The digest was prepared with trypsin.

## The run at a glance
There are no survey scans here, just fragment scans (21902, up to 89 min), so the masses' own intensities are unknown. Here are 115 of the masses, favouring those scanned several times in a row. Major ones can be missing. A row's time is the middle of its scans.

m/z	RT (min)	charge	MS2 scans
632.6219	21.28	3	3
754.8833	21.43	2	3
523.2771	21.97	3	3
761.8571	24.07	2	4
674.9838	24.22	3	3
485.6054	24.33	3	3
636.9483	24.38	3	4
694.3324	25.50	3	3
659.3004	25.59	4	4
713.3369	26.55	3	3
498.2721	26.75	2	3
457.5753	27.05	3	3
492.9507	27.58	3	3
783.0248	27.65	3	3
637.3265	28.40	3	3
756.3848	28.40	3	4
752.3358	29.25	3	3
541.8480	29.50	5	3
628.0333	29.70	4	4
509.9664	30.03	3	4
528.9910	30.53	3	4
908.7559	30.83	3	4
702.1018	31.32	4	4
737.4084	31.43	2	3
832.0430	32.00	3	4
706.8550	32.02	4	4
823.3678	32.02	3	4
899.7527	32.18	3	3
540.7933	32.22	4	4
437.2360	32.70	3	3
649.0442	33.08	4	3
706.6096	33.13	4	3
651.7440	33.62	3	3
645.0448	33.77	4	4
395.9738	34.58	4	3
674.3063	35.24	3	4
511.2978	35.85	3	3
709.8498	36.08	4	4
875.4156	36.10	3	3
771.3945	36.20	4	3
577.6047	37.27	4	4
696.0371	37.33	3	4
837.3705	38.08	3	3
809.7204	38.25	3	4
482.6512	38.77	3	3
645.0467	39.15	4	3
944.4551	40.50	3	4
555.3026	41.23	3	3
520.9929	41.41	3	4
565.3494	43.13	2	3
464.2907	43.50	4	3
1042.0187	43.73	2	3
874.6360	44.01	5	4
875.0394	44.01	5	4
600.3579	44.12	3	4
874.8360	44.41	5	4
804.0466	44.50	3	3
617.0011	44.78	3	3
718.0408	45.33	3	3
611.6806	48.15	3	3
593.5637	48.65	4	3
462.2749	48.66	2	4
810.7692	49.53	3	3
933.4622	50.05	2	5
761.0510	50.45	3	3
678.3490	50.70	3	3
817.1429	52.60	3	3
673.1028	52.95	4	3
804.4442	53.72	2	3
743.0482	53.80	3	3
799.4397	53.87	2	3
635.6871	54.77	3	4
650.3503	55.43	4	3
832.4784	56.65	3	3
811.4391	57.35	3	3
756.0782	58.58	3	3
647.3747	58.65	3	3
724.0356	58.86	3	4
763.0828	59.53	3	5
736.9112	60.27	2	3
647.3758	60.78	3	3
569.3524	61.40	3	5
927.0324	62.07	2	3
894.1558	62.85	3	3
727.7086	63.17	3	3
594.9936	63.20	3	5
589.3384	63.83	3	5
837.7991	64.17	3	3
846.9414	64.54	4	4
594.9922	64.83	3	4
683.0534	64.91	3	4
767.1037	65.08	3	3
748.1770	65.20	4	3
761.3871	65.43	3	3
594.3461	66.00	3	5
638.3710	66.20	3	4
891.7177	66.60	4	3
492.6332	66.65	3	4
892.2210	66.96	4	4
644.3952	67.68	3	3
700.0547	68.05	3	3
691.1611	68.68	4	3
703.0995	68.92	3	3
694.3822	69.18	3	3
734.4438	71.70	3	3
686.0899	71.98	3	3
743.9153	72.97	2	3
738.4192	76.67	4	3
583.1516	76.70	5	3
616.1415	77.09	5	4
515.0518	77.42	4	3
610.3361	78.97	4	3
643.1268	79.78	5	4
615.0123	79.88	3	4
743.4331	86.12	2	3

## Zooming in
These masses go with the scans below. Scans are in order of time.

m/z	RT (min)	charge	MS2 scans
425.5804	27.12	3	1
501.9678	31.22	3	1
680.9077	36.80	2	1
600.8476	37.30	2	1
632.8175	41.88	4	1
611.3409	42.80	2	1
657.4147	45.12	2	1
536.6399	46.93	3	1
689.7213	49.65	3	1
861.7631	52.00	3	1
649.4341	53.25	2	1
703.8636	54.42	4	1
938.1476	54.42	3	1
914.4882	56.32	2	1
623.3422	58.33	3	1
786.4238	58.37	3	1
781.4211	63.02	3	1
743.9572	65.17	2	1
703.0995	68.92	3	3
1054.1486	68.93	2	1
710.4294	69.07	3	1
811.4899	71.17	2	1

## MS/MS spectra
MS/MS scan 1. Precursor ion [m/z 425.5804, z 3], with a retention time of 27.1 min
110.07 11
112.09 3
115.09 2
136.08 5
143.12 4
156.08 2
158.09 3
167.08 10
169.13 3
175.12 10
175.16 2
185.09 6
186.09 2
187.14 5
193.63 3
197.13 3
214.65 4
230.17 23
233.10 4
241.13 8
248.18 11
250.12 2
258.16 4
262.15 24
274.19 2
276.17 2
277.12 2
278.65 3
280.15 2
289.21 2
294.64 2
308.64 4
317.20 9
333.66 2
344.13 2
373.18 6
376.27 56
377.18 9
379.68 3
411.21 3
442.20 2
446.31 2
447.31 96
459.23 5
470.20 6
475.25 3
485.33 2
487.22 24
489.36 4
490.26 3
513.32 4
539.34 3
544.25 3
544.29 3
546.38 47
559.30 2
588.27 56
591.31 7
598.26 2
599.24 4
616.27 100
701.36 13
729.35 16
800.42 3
Identified fragments: immonium R-NH3 112.09, tag ion 230.17, b2-NH3 241.13, b2 258.16, b5 2+ 308.64, b3 373.18, y1 376.27, y2 447.31, a4 459.23, b4-NH3 470.20, b4 487.22, y3 546.38, a5 588.27, b5-H2O 598.26, b5-NH3 599.24, b5 616.27, a6 701.36, b6 729.35
Putative peptide: TRDNEIVAK(+229.16) (prob. 99%)

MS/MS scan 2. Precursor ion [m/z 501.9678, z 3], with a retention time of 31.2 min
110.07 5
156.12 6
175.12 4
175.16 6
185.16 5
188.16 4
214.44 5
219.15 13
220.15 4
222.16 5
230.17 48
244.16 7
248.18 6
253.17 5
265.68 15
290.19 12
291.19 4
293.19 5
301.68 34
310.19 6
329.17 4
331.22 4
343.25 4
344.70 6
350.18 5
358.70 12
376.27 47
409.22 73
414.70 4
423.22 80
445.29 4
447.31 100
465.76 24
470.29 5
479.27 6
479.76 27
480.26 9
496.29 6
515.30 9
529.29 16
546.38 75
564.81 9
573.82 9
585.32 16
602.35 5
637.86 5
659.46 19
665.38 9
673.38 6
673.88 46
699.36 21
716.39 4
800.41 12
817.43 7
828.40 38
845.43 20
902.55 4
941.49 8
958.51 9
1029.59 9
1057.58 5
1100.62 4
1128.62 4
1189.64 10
Compared with scan 1, this peptide measures about 229.16 Da heavier. Recurring here: that scan's y1, y2 and y3. Moved by the same mass, divided by the ion's charge: scan 1's b3 to 602.35, b4 to 716.39, b5 to 845.43, b5 2+ to 423.22, b6 to 958.51.
Identified fragments: tag ion 230.17, b2 2+ 244.16, b3 2+ 301.68, b1 331.22, b4-NH3 2+ 350.18, b4 2+ 358.70, y1 376.27, b5-NH3 2+ 414.70, b5 2+ 423.22, y2 447.31, b2-NH3 470.29, b6 2+ 479.76, parent-NH3 3+ 496.29, b7 2+ 529.29, y3 546.38, b8 2+ 564.81, b3-NH3 585.32, b3 602.35, y4 659.46, b4-NH3 699.36, b4 716.39, a5 817.43, b5-NH3 828.40, b5 845.43, y6 902.55, b6-NH3 941.49, b6 958.51, a7 1029.59, b7 1057.58, a8 1100.62, b8 1128.62
Putative peptide: (+229.16)-TRDNEIVAK(+229.16) (prob. 99%)

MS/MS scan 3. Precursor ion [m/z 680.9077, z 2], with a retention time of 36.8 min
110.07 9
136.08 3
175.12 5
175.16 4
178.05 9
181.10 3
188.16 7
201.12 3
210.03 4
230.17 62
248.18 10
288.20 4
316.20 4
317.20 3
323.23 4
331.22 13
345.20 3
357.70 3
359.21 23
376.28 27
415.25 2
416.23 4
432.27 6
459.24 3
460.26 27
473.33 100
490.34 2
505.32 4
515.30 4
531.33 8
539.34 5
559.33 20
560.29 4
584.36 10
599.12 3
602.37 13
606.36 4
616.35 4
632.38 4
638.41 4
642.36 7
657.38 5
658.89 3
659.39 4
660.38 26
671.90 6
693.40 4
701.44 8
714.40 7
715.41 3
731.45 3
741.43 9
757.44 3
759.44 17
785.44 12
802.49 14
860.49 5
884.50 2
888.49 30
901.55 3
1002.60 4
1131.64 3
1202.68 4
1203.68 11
Identified fragments: int. TV 201.12, tag ion 230.17, a1 331.22, b1 359.21, y1 376.28, a2 432.27, b2 460.26, y2 473.33, a3 531.33, b3 559.33, y3-H2O 584.36, y3 602.37, a4 632.38, b4-H2O 642.36, b4 660.38, parent-H2O 2+ 671.90, y4 701.44, a5 731.45, b5-H2O 741.43, b5 759.44, y5 802.49, a6 860.49, b6 888.49, y6 901.55, y7 1002.60
Putative peptide: (+229.16)-ETVTVEPK(+229.16) (prob. 99%)

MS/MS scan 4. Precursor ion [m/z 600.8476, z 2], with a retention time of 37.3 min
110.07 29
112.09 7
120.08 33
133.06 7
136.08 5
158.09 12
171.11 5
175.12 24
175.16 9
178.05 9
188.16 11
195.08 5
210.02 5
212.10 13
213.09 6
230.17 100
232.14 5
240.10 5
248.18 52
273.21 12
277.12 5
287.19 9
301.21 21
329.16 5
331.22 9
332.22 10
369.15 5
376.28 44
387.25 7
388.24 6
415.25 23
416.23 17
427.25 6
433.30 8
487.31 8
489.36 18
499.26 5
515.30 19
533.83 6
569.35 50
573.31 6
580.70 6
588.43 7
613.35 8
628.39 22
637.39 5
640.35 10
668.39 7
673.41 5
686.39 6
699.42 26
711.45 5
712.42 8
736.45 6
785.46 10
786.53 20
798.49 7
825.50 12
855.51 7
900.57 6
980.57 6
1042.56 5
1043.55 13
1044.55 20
Identified fragments: immonium R-NH3 112.09, y1-NH3 158.09, y1 175.12, tag ion 230.17, y2 232.14, b1 287.19, y3-NH3 329.16, a2 388.24, b2 416.23, a3 487.31, b3 515.30, y6 573.31, b4 628.39, y7 686.39, b5 699.42, y8 785.46, b6 798.49, b7 855.51
Putative peptide: (+229.16)-GEVLAVGNGR (prob. 99%)
Probably mixed in: (+229.16)-ANPTVIK(+229.16) [z=2] - y1 376.28, b2 415.25, y2 489.36, y3 588.43, b4 613.35, b5 712.42, y5 786.53, b6 825.50, y6 900.57

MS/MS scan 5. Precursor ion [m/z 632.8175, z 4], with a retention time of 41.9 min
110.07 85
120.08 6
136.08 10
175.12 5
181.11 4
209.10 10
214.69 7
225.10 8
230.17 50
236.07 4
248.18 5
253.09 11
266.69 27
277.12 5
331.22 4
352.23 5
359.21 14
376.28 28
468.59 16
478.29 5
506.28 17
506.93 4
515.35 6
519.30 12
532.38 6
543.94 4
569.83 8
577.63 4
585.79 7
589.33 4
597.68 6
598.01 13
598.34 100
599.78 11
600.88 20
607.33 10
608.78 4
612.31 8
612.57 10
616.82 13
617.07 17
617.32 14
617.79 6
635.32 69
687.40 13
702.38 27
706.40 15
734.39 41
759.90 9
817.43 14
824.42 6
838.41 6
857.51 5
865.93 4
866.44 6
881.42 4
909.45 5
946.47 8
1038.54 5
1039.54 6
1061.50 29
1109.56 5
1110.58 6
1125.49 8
Identified fragments: immonium H 110.07, immonium F 120.08, immonium Y 136.08, int. HA-CO 181.11, int. HA 209.10, int. DH-CO 225.10, tag ion 230.17, int. DH 253.09, y2 2+ 266.69, int. FE 277.12, a1 331.22, b1 359.21, y1 376.28, y11 3+ 468.59, a2 478.29, b2 506.28, y12 3+ 506.93, y2-NH3 515.35, y7 2+ 519.30, y2 532.38, y8 2+ 569.83, y9-H2O 2+ 589.33, y9 2+ 598.34, a3 607.33, parent-CH4SO 4+ 616.82, parent-CH4SO 4+ isotope 617.07, b3-H2O 617.32, b3 635.32, y4-NH3 687.40, y11 2+ 702.38, a4 706.40, b4 734.39, y12 2+ 759.90, b5-CH4SO 817.43, y13 2+ 824.42, y6-NH3 857.51, b5 881.42, b6-CH4SO 946.47, b7-CH4SO 1061.50, b7 1125.49
Putative peptide: (+229.16)-EFEVM(+15.99)EDHAGTYGLGDRK(+229.16) (prob. 99%)

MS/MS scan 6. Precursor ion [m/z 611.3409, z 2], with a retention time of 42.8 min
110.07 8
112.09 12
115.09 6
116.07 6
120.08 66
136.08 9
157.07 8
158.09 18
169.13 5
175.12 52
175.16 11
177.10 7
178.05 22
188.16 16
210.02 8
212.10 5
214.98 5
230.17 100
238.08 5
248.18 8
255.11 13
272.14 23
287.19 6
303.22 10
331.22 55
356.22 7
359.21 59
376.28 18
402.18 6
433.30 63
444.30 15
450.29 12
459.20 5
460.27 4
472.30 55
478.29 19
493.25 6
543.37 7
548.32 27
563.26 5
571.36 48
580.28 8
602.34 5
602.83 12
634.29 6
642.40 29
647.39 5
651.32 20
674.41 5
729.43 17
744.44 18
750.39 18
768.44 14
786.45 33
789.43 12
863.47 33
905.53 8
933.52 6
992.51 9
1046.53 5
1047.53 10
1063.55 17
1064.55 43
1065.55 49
Identified fragments: immonium R-NH3 112.09, immonium F 120.08, y1-NH3 158.09, y1 175.12, tag ion 230.17, y2-NH3 272.14, a1 331.22, b1 359.21, a2 444.30, b2 472.30, y4 493.25, a3 543.37, y5-NH3 563.26, b3 571.36, y5 580.28, parent-H2O 2+ 602.34, parent-NH3 2+ 602.83, y6-NH3 634.29, b4 642.40, y6 651.32, b5 729.43, y7 750.39, b6-H2O 768.44, b6 786.45, y8 863.47, a7 905.53, b7 933.52
Putative peptide: (+229.16)-ELVASGFNR (prob. 99%)

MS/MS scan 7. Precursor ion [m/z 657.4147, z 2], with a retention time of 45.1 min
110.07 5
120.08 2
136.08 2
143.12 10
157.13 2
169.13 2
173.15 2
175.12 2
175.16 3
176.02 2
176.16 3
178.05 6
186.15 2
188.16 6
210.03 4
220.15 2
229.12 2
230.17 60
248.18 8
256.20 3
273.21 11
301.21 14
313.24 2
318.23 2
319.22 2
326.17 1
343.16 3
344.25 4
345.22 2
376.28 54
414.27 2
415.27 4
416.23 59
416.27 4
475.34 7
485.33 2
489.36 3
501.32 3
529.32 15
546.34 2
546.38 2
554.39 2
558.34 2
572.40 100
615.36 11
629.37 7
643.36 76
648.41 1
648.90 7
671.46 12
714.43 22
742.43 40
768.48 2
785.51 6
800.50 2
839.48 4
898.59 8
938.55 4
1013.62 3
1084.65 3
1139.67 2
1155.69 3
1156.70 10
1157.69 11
Identified fragments: int. DL 229.12, tag ion 230.17, a1 273.21, b1 301.21, int. DLN 343.16, y1 376.28, b2 416.23, y2 475.34, a3 501.32, b3 529.32, y3-H2O 554.39, y3 572.40, a4 615.36, b4 643.36, parent-H2O 2+ 648.41, parent-NH3 2+ 648.90, y4 671.46, a5 714.43, b5 742.43, y5-NH3 768.48, y5 785.51, b6 839.48, y6 898.59, b7 938.55, y7 1013.62
Putative peptide: (+229.16)-ADLNVPVK(+229.16) (prob. 99%)

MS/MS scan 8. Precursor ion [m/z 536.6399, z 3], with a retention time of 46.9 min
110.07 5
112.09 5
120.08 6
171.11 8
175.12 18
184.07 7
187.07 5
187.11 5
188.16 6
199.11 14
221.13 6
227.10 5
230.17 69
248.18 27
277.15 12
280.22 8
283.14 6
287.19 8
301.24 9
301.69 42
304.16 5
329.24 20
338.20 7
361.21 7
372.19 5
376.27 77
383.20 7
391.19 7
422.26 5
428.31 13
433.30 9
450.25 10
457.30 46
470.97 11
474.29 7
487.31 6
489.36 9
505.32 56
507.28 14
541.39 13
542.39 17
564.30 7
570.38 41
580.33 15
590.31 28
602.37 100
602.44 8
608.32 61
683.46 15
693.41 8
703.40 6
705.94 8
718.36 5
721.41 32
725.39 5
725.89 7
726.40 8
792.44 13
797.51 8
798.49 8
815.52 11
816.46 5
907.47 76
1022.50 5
Identified fragments: int. AD 187.07, int. PE-CO 199.11, int. PE 227.10, tag ion 230.17, b1 287.19, y3 2+ 301.69, y1 376.27, a2 422.26, b2 450.25, y2-H2O 487.31, y2 505.32, b3 507.28, a4 580.33, b4-H2O 590.31, y3 602.37, b4 608.32, a5 693.41, b5-H2O 703.40, b5 721.41, b6 792.44, y5 816.46, b7 907.47
Putative peptide: (+229.16)-GYGTLADVPEK(+229.16) (prob. 99%)

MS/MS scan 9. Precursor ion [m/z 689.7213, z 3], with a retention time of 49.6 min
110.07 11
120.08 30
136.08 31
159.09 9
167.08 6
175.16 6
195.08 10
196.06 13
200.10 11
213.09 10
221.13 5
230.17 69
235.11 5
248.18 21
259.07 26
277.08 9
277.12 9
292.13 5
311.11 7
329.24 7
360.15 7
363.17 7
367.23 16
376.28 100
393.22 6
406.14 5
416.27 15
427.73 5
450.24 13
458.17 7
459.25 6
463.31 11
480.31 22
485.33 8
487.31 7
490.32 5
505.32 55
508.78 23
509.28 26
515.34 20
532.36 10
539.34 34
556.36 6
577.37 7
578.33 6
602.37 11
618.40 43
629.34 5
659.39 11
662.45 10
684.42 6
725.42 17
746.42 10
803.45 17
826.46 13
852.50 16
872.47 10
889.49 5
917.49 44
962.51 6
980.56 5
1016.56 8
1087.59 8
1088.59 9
Identified fragments: immonium Y 136.08, int. AQ 200.10, tag ion 230.17, int. YA 235.11, int. QY 292.13, b1 329.24, int. AQY 363.17, y1 376.28, b2 416.27, y2-H2O 487.31, y2 505.32, b3 515.34, b4 602.37, y3 618.40, b5 659.39, b6 746.42, b7 803.45, y5 852.50, a8 889.49, b8 917.49, y6 980.56, b9 1016.56, b10 1087.59, b10 isotope 1088.59
Putative peptide: (+229.16)-VSVSGSGNVAQYAIEK(+229.16) (prob. 99%)

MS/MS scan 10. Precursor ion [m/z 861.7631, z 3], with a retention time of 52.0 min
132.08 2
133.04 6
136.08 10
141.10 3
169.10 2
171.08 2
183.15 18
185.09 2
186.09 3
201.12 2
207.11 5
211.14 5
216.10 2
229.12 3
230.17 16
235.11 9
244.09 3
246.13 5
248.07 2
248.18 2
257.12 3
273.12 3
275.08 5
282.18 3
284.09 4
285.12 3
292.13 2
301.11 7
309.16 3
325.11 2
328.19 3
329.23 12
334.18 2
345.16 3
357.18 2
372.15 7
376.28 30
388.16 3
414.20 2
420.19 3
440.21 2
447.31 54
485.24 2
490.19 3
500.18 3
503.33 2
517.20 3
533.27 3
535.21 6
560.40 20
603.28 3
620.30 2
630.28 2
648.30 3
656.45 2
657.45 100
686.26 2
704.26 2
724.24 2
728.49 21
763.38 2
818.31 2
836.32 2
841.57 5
Identified fragments: immonium C(cam) 133.04, immonium Y 136.08, int. AP-CO 141.10, int. AP 169.10, int. PL-CO 183.15, int. GQ 186.09, int. DI-CO 201.12, a2 207.11, int. PL 211.14, int. TN 216.10, int. DI 229.12, tag ion 230.17, b2 235.11, int. QD 244.09, int. SC(+57.02) 248.07, int. AGQ 257.12, int. SNA 273.12, int. NC(+57.02) 275.08, int. LAP 282.18, b3 292.13, int. GQD 301.11, int. DIV 328.19, y4 2+ 329.23, int. C(+57.02)LA 345.16, int. QDI 357.18, int. AGQD 372.15, y1 376.28, int. NC(+57.02)L 388.16, int. GQDI 414.20, b4 420.19, y2 447.31, b5-H2O 517.20, b5 535.21, y3 560.40, a6 620.30, b6-H2O 630.28, b6 648.30, y4 657.45, y5 728.49, y6 841.57
Putative peptide: YAGQDIVSNASC(+57.02)TTNC(+57.02)LAPLAK(+229.16) (prob. 99%)

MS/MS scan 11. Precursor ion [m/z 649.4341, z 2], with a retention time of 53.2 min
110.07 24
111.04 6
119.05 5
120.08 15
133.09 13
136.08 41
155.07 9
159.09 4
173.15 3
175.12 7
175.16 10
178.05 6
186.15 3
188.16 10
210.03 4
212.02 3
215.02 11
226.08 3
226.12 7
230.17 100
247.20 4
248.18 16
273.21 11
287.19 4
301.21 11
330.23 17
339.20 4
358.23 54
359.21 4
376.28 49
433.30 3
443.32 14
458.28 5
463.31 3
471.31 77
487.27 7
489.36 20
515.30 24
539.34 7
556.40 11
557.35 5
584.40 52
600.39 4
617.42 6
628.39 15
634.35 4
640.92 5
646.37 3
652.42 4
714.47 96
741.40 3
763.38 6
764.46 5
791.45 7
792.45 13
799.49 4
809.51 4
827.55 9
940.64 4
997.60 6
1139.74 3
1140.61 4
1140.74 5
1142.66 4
Identified fragments: int. PQ 226.12, tag ion 230.17, a1 330.23, int. IPQ 339.20, b1 358.23, y1 376.28, a2 443.32, b2 471.31, y2 489.36, a3 556.40, b3 584.40, y3-NH3 600.39, y3 617.42, parent-NH3 2+ 640.92, y4 714.47, b5 809.51, y5 827.55, y6 940.64
Putative peptide: (+229.16)-QLIPQLK(+229.16) (prob. 98%)

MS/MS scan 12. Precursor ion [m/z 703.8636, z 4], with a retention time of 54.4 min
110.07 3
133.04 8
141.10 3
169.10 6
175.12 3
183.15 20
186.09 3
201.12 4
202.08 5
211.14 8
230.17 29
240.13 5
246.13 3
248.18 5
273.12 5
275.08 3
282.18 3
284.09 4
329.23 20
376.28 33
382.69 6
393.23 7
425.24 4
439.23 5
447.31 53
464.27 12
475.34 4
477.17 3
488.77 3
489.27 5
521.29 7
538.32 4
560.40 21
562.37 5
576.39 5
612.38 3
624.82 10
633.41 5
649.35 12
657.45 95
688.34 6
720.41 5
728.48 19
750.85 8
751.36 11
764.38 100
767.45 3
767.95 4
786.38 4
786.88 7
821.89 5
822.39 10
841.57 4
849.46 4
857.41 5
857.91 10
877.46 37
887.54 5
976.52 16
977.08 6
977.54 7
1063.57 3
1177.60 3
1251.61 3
Relative to scan 10, the neutral mass is about 229.16 Da heavier. Recurring here: scan 10's y1, y2, y3, y4, y4 2+, y5 and y6. Shifted by that mass: scan 10's b2 to 464.27, b3 to 521.29, b4 to 649.35, b5 to 764.38, b6 to 877.46.
Identified fragments: immonium C(cam) 133.04, int. AP-CO 141.10, int. AP 169.10, int. PL-CO 183.15, int. GQ 186.09, int. SN 202.08, int. PL 211.14, tag ion 230.17, int. SNA 273.12, int. NC(+57.02) 275.08, int. LAP 282.18, y4 2+ 329.23, y1 376.28, b1 393.23, y2 447.31, b2 464.27, int. C(+57.02)TTN 477.17, b3 521.29, y3 560.40, b4 649.35, y4 657.45, y5 728.48, b5 764.38, y6 841.57, a6 849.46, b6 877.46, b7 976.52, b8 1063.57, b9 1177.60
Putative peptide: (+229.16)-YAGQDIVSNASC(+57.02)TTNC(+57.02)LAPLAK(+229.16) (prob. 99%)

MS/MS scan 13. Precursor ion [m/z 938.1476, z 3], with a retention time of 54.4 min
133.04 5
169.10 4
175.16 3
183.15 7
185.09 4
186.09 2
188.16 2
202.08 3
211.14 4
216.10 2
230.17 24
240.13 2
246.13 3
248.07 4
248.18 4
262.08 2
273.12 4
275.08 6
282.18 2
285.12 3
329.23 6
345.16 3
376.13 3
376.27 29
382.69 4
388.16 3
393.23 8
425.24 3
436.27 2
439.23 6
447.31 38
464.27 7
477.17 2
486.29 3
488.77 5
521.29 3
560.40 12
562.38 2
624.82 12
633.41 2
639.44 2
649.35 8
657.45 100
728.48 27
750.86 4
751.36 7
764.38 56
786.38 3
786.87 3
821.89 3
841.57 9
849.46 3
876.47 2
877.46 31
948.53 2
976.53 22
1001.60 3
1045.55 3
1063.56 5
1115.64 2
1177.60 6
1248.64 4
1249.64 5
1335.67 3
Same neutral mass as scan 12, at another charge and at about the same time. The peaks in common include scan 12's b9, y1, y2, y3, y4, y4 2+, y5 and y6.
Identified fragments: immonium C(cam) 133.04, int. AP 169.10, int. PL-CO 183.15, int. GQ 186.09, int. SN 202.08, int. PL 211.14, int. TN 216.10, tag ion 230.17, int. SC(+57.02) 248.07, int. C(+57.02)T 262.08, int. SNA 273.12, int. NC(+57.02) 275.08, int. LAP 282.18, y4 2+ 329.23, int. C(+57.02)LA 345.16, int. TNC(+57.02) 376.13, y1 376.27, int. NC(+57.02)L 388.16, b1 393.23, a2 436.27, y2 447.31, b2 464.27, int. C(+57.02)TTN 477.17, b3 521.29, y3 560.40, y4-H2O 639.44, b4 649.35, y4 657.45, y5 728.48, b5 764.38, y6 841.57, a6 849.46, b6 877.46, a7 948.53, b7 976.53, y7 1001.60, b8-H2O 1045.55, b8 1063.56, y8 1115.64, b9 1177.60, b10 1248.64, b10 isotope 1249.64, b11 1335.67
Putative peptide: (+229.16)-YAGQDIVSNASC(+57.02)TTNC(+57.02)LAPLAK(+229.16) (prob. 99%)

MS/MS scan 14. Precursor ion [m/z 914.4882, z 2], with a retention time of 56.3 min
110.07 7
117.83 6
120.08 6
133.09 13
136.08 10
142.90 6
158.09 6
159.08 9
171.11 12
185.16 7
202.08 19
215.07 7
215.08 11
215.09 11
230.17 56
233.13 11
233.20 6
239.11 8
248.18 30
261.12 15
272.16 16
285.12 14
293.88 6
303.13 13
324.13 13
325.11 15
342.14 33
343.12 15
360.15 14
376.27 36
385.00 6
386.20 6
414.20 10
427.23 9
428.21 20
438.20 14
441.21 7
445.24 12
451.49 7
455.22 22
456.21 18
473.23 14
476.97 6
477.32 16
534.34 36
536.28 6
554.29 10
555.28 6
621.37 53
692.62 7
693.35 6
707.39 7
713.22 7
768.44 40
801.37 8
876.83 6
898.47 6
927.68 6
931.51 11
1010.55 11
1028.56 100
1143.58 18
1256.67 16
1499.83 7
Identified fragments: immonium F 120.08, immonium Y 136.08, int. TG 159.08, int. GL 171.11, b2 202.08, tag ion 230.17, int. PY-CO 233.13, int. PY 261.12, int. TGL 272.16, b3-H2O 285.12, b3 303.13, b4-H2O 342.14, b4-NH3 343.12, b4 360.15, y1 376.27, int. NTGL 386.20, a5 445.24, b5-H2O 455.22, b5-NH3 456.21, b5 473.23, y2 477.32, y3 534.34, b6-H2O 554.29, b6-NH3 555.28, y4 621.37, y5 768.44, y6 931.51, y7-H2O 1010.55, y7 1028.56, y8 1143.58, y9 1256.67
Putative peptide: SNTGLVIDPYFSGTK(+229.16) (prob. 99%)

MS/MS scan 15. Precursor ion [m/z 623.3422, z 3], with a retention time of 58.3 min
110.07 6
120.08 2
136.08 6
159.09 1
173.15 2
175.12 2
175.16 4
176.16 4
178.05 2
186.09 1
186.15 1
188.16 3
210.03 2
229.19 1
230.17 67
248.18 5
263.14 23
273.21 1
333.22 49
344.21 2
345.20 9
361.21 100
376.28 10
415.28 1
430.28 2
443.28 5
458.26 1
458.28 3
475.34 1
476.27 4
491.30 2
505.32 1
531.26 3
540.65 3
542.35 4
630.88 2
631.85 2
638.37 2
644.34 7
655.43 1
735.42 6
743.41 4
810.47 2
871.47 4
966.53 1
Identified fragments: immonium F 120.08, immonium Y 136.08, tag ion 230.17, b1 345.20, y1 376.28, y2 491.30, b3 531.26, y3 638.37, b4 644.34, y4 735.42, b5 743.41, b6 871.47
Putative peptide: (+229.16)-DGEIVQYVPFDK(+229.16) (prob. 99%)

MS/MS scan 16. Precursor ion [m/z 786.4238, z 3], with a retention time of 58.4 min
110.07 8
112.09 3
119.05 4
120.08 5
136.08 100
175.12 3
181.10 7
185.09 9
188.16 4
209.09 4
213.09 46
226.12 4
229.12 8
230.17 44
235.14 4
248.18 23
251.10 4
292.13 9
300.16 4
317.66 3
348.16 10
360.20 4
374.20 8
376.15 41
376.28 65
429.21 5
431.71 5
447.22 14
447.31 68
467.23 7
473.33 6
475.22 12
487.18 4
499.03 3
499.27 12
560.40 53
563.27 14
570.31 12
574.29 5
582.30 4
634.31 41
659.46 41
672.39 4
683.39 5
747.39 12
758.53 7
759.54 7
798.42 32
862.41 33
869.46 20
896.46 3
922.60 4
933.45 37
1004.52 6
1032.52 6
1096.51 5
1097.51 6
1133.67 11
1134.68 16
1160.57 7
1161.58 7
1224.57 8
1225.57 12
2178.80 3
Identified fragments: immonium Y 136.08, int. PD-CO 185.09, int. PD 213.09, int. QP 226.12, int. ID 229.12, tag ion 230.17, int. YQ 292.13, int. DAI 300.16, int. PDY 376.15, y1 376.28, y2 447.31, int. PDYV 475.22, b3-CH4SO 499.27, y3 560.40, b3 563.27, b4-CH4SO 570.31, int. PDYVV 574.29, b4 634.31, y4 659.46, b5-CH4SO 683.39, b5 747.39, y5 758.53, b6-CH4SO 798.42, b6 862.41, b7-CH4SO 869.46, b7 933.45, b8-CH4SO 1032.52, b8 1096.51, b8 isotope 1097.51, y8 1133.67, b9-CH4SO 1160.57, b9-CH4SO isotope 1161.58, b9 1224.57, b9 isotope 1225.57
Putative peptide: (+229.16)-M(+15.99)ADAIDAYQPDYVVLAK(+229.16) (prob. 99%)

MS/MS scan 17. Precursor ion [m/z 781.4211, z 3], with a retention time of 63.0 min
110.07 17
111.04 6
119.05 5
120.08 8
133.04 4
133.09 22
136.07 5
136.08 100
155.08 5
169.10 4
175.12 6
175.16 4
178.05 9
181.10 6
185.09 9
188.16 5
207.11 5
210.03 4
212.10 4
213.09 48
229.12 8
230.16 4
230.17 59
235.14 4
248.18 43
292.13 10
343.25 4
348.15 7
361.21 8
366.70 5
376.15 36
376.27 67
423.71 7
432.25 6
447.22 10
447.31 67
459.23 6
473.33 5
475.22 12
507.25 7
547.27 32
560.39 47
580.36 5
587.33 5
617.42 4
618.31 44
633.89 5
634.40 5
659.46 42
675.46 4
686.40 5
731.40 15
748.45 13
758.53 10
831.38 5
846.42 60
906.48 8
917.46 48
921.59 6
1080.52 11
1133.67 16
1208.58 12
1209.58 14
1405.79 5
Identified fragments: immonium Y 136.08, int. PD-CO 185.09, int. PD 213.09, int. ID 229.12, tag ion 230.17, int. YQ 292.13, b1 361.21, int. PDY 376.15, y1 376.27, b2 432.25, y2 447.31, int. PDYV 475.22, b3 547.27, y3 560.39, b4 618.31, y4 659.46, b5 731.40, y5 758.53, b6 846.42, b7 917.46, y6 921.59, b8 1080.52, y8 1133.67, b9 1208.58, b9 isotope 1209.58
Putative peptide: (+229.16)-MADAIDAYQPDYVVLAK(+229.16) as its M+1 isotope (prob. 99%)

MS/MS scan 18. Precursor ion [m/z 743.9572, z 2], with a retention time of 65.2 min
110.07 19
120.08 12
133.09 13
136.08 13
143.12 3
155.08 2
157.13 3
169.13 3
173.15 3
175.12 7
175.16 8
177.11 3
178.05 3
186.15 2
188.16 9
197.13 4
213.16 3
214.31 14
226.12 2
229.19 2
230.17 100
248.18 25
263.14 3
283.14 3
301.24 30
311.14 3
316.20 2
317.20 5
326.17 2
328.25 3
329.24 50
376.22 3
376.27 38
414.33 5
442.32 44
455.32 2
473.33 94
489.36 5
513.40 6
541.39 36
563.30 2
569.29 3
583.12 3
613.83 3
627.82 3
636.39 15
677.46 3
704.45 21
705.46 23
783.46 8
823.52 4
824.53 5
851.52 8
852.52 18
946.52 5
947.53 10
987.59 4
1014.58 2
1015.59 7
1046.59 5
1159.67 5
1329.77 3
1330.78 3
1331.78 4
Identified fragments: immonium F 120.08, immonium Y 136.08, int. LV 213.16, tag ion 230.17, int. VY 263.14, int. YF-CO 283.14, a1 301.24, int. YF 311.14, b1 329.24, int. LVY 376.22, y1 376.27, a2 414.33, b2 442.32, y2-H2O 455.32, y2 473.33, a3 513.40, b3 541.39, y3 636.39, b4 704.45, y4 783.46, a5 823.52, b5 851.52, y5 946.52, b6 1014.58
Putative peptide: (+229.16)-VLVYFYPK(+229.16) (prob. 99%)

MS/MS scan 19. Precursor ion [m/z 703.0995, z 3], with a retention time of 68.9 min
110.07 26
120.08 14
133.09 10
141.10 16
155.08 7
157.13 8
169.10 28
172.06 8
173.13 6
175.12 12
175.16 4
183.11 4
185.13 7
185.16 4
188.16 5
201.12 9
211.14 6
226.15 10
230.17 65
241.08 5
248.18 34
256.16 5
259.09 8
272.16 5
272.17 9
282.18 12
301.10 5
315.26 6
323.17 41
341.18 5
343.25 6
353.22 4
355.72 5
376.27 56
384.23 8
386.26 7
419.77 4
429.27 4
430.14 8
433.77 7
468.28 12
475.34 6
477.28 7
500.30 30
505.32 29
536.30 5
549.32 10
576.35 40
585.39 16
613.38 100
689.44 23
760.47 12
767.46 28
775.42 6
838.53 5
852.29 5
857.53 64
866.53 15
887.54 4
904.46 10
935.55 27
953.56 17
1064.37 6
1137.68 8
Identified fragments: int. PA-CO 141.10, int. PG 155.08, int. IA-CO 157.13, int. PA 169.10, int. SI-CO 173.13, int. SI-H2O 183.11, int. IA 185.13, int. SI 201.12, int. LP 211.14, tag ion 230.17, int. ALA 256.16, int. SIA 272.16, int. ALP 282.18, int. PGVS 341.18, int. ALPA 353.22, y1 376.27, b2 386.26, y6 2+ 429.27, b3 500.30, y2 505.32, y3 576.35, a4 585.39, b4 613.38, y4 689.44, y5 760.47, b6 767.46, a7 838.53, y6 857.53, b7 866.53, b8-H2O 935.55, b8 953.56, b10 1137.68
Putative peptide: (+229.16)-GVNLPGVSIALPALAEK(+229.16) (prob. 99%)

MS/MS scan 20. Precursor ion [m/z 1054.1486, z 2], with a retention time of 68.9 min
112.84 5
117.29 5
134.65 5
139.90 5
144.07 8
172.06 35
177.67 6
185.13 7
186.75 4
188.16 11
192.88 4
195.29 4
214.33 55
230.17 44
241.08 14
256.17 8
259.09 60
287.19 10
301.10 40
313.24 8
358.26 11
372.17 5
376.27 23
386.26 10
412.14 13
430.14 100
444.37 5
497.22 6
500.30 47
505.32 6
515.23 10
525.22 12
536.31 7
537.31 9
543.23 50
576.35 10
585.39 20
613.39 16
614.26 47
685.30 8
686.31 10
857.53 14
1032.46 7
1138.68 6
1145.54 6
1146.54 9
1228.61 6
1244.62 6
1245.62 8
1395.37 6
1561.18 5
Same neutral mass as scan 19, at another charge and at about the same time. Recurring here: that scan's b2, b3, b4, y1, y2, y3 and y6.
Identified fragments: tag ion 230.17, b1 287.19, a2 358.26, y1 376.27, b2 386.26, b3 500.30, y2 505.32, y3 576.35, a4 585.39, b4 613.39, y6 857.53
Putative peptide: (+229.16)-GVNLPGVSIALPALAEK(+229.16) (prob. 99%)

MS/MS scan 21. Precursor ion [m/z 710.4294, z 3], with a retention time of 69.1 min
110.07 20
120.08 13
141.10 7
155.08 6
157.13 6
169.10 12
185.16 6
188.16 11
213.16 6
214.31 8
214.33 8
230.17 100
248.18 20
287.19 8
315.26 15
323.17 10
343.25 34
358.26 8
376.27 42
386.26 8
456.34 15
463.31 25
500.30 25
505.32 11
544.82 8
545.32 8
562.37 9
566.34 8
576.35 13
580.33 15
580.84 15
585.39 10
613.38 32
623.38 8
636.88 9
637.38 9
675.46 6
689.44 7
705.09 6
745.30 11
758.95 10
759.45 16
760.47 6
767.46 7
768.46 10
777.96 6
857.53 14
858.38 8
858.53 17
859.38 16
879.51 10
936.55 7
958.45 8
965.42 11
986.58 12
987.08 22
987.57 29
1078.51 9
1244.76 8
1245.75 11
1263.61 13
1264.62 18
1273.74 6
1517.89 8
Identified fragments: -
Putative peptide: none found

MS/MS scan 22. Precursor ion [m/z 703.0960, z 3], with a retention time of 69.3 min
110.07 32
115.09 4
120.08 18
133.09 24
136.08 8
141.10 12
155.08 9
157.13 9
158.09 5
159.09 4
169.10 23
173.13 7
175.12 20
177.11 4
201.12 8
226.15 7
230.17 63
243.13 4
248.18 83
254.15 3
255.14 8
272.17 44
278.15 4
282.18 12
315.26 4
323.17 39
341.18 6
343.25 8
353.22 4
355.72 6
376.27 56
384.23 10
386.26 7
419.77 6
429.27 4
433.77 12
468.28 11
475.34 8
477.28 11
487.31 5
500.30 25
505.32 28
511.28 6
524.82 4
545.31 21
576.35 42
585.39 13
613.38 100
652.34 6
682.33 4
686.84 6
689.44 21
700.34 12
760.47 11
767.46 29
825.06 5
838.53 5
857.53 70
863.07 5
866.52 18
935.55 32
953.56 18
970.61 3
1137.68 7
The same precursor as scan 19 and at about the same time. The peaks in common include scan 19's b10, y1, y2, y3, y4, y5, y6 and y6 2+.
Identified fragments: int. PA-CO 141.10, int. PG 155.08, int. PA 169.10, int. SI-CO 173.13, int. SI 201.12, tag ion 230.17, int. PGV 254.15, int. ALP 282.18, int. PGVS 341.18, int. ALPA 353.22, y1 376.27, b2 386.26, y6 2+ 429.27, y2-H2O 487.31, b3 500.30, y2 505.32, y3 576.35, a4 585.39, b4 613.38, y4 689.44, y5 760.47, b6 767.46, a7 838.53, y6 857.53, b7 866.52, b8-H2O 935.55, b8 953.56, y7 970.61, b10 1137.68
Putative peptide: (+229.16)-GVNLPGVSIALPALAEK(+229.16) (prob. 90%)

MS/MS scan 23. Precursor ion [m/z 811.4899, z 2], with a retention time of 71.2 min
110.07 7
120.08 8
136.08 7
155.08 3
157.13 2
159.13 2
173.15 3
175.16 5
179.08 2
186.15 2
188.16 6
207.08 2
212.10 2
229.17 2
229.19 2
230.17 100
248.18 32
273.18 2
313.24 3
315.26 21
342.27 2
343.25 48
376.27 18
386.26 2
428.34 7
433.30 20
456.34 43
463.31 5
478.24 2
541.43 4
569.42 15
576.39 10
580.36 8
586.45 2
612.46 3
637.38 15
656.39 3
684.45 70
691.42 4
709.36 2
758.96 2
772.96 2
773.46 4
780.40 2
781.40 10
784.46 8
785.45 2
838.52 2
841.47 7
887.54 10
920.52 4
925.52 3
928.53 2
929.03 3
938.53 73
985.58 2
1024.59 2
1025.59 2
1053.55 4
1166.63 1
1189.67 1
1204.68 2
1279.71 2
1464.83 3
Identified fragments: immonium F 120.08, int. PG 155.08, tag ion 230.17, a1 315.26, b1 343.25, y1 376.27, a2 428.34, y2 433.30, b2 456.34, a3 541.43, b3 569.42, y3 580.36, y4 637.38, b4 684.45, b6 838.52, y6 841.47, y7 938.53, b7 985.58, y8 1053.55, y9 1166.63, b9 1189.67, y10 1279.71
Putative peptide: (+229.16)-LLLDPGFGFGK(+229.16) (prob. 99%)

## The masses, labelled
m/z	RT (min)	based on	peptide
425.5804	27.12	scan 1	TRDNEIVAK(+229.16)
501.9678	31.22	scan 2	(+229.16)-TRDNEIVAK(+229.16)
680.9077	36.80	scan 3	(+229.16)-ETVTVEPK(+229.16)
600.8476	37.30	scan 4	(+229.16)-GEVLAVGNGR
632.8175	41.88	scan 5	(+229.16)-EFEVM(+15.99)EDHAGTYGLGDRK(+229.16)
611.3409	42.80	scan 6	(+229.16)-ELVASGFNR
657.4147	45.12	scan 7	(+229.16)-ADLNVPVK(+229.16)
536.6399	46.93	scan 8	(+229.16)-GYGTLADVPEK(+229.16)
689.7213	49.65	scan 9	(+229.16)-VSVSGSGNVAQYAIEK(+229.16)
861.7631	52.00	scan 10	YAGQDIVSNASC(+57.02)TTNC(+57.02)LAPLAK(+229.16)
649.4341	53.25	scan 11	(+229.16)-QLIPQLK(+229.16)
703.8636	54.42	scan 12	(+229.16)-YAGQDIVSNASC(+57.02)TTNC(+57.02)LAPLAK(+229.16)
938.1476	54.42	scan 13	(+229.16)-YAGQDIVSNASC(+57.02)TTNC(+57.02)LAPLAK(+229.16)
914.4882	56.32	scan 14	SNTGLVIDPYFSGTK(+229.16)
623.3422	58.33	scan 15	(+229.16)-DGEIVQYVPFDK(+229.16)
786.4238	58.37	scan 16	(+229.16)-M(+15.99)ADAIDAYQPDYVVLAK(+229.16)
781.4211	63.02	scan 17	(+229.16)-MADAIDAYQPDYVVLAK(+229.16) as its M+1 isotope
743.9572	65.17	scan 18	(+229.16)-VLVYFYPK(+229.16)
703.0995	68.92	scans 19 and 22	(+229.16)-GVNLPGVSIALPALAEK(+229.16)
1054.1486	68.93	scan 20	(+229.16)-GVNLPGVSIALPALAEK(+229.16)
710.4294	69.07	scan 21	unknown
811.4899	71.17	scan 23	(+229.16)-LLLDPGFGFGK(+229.16)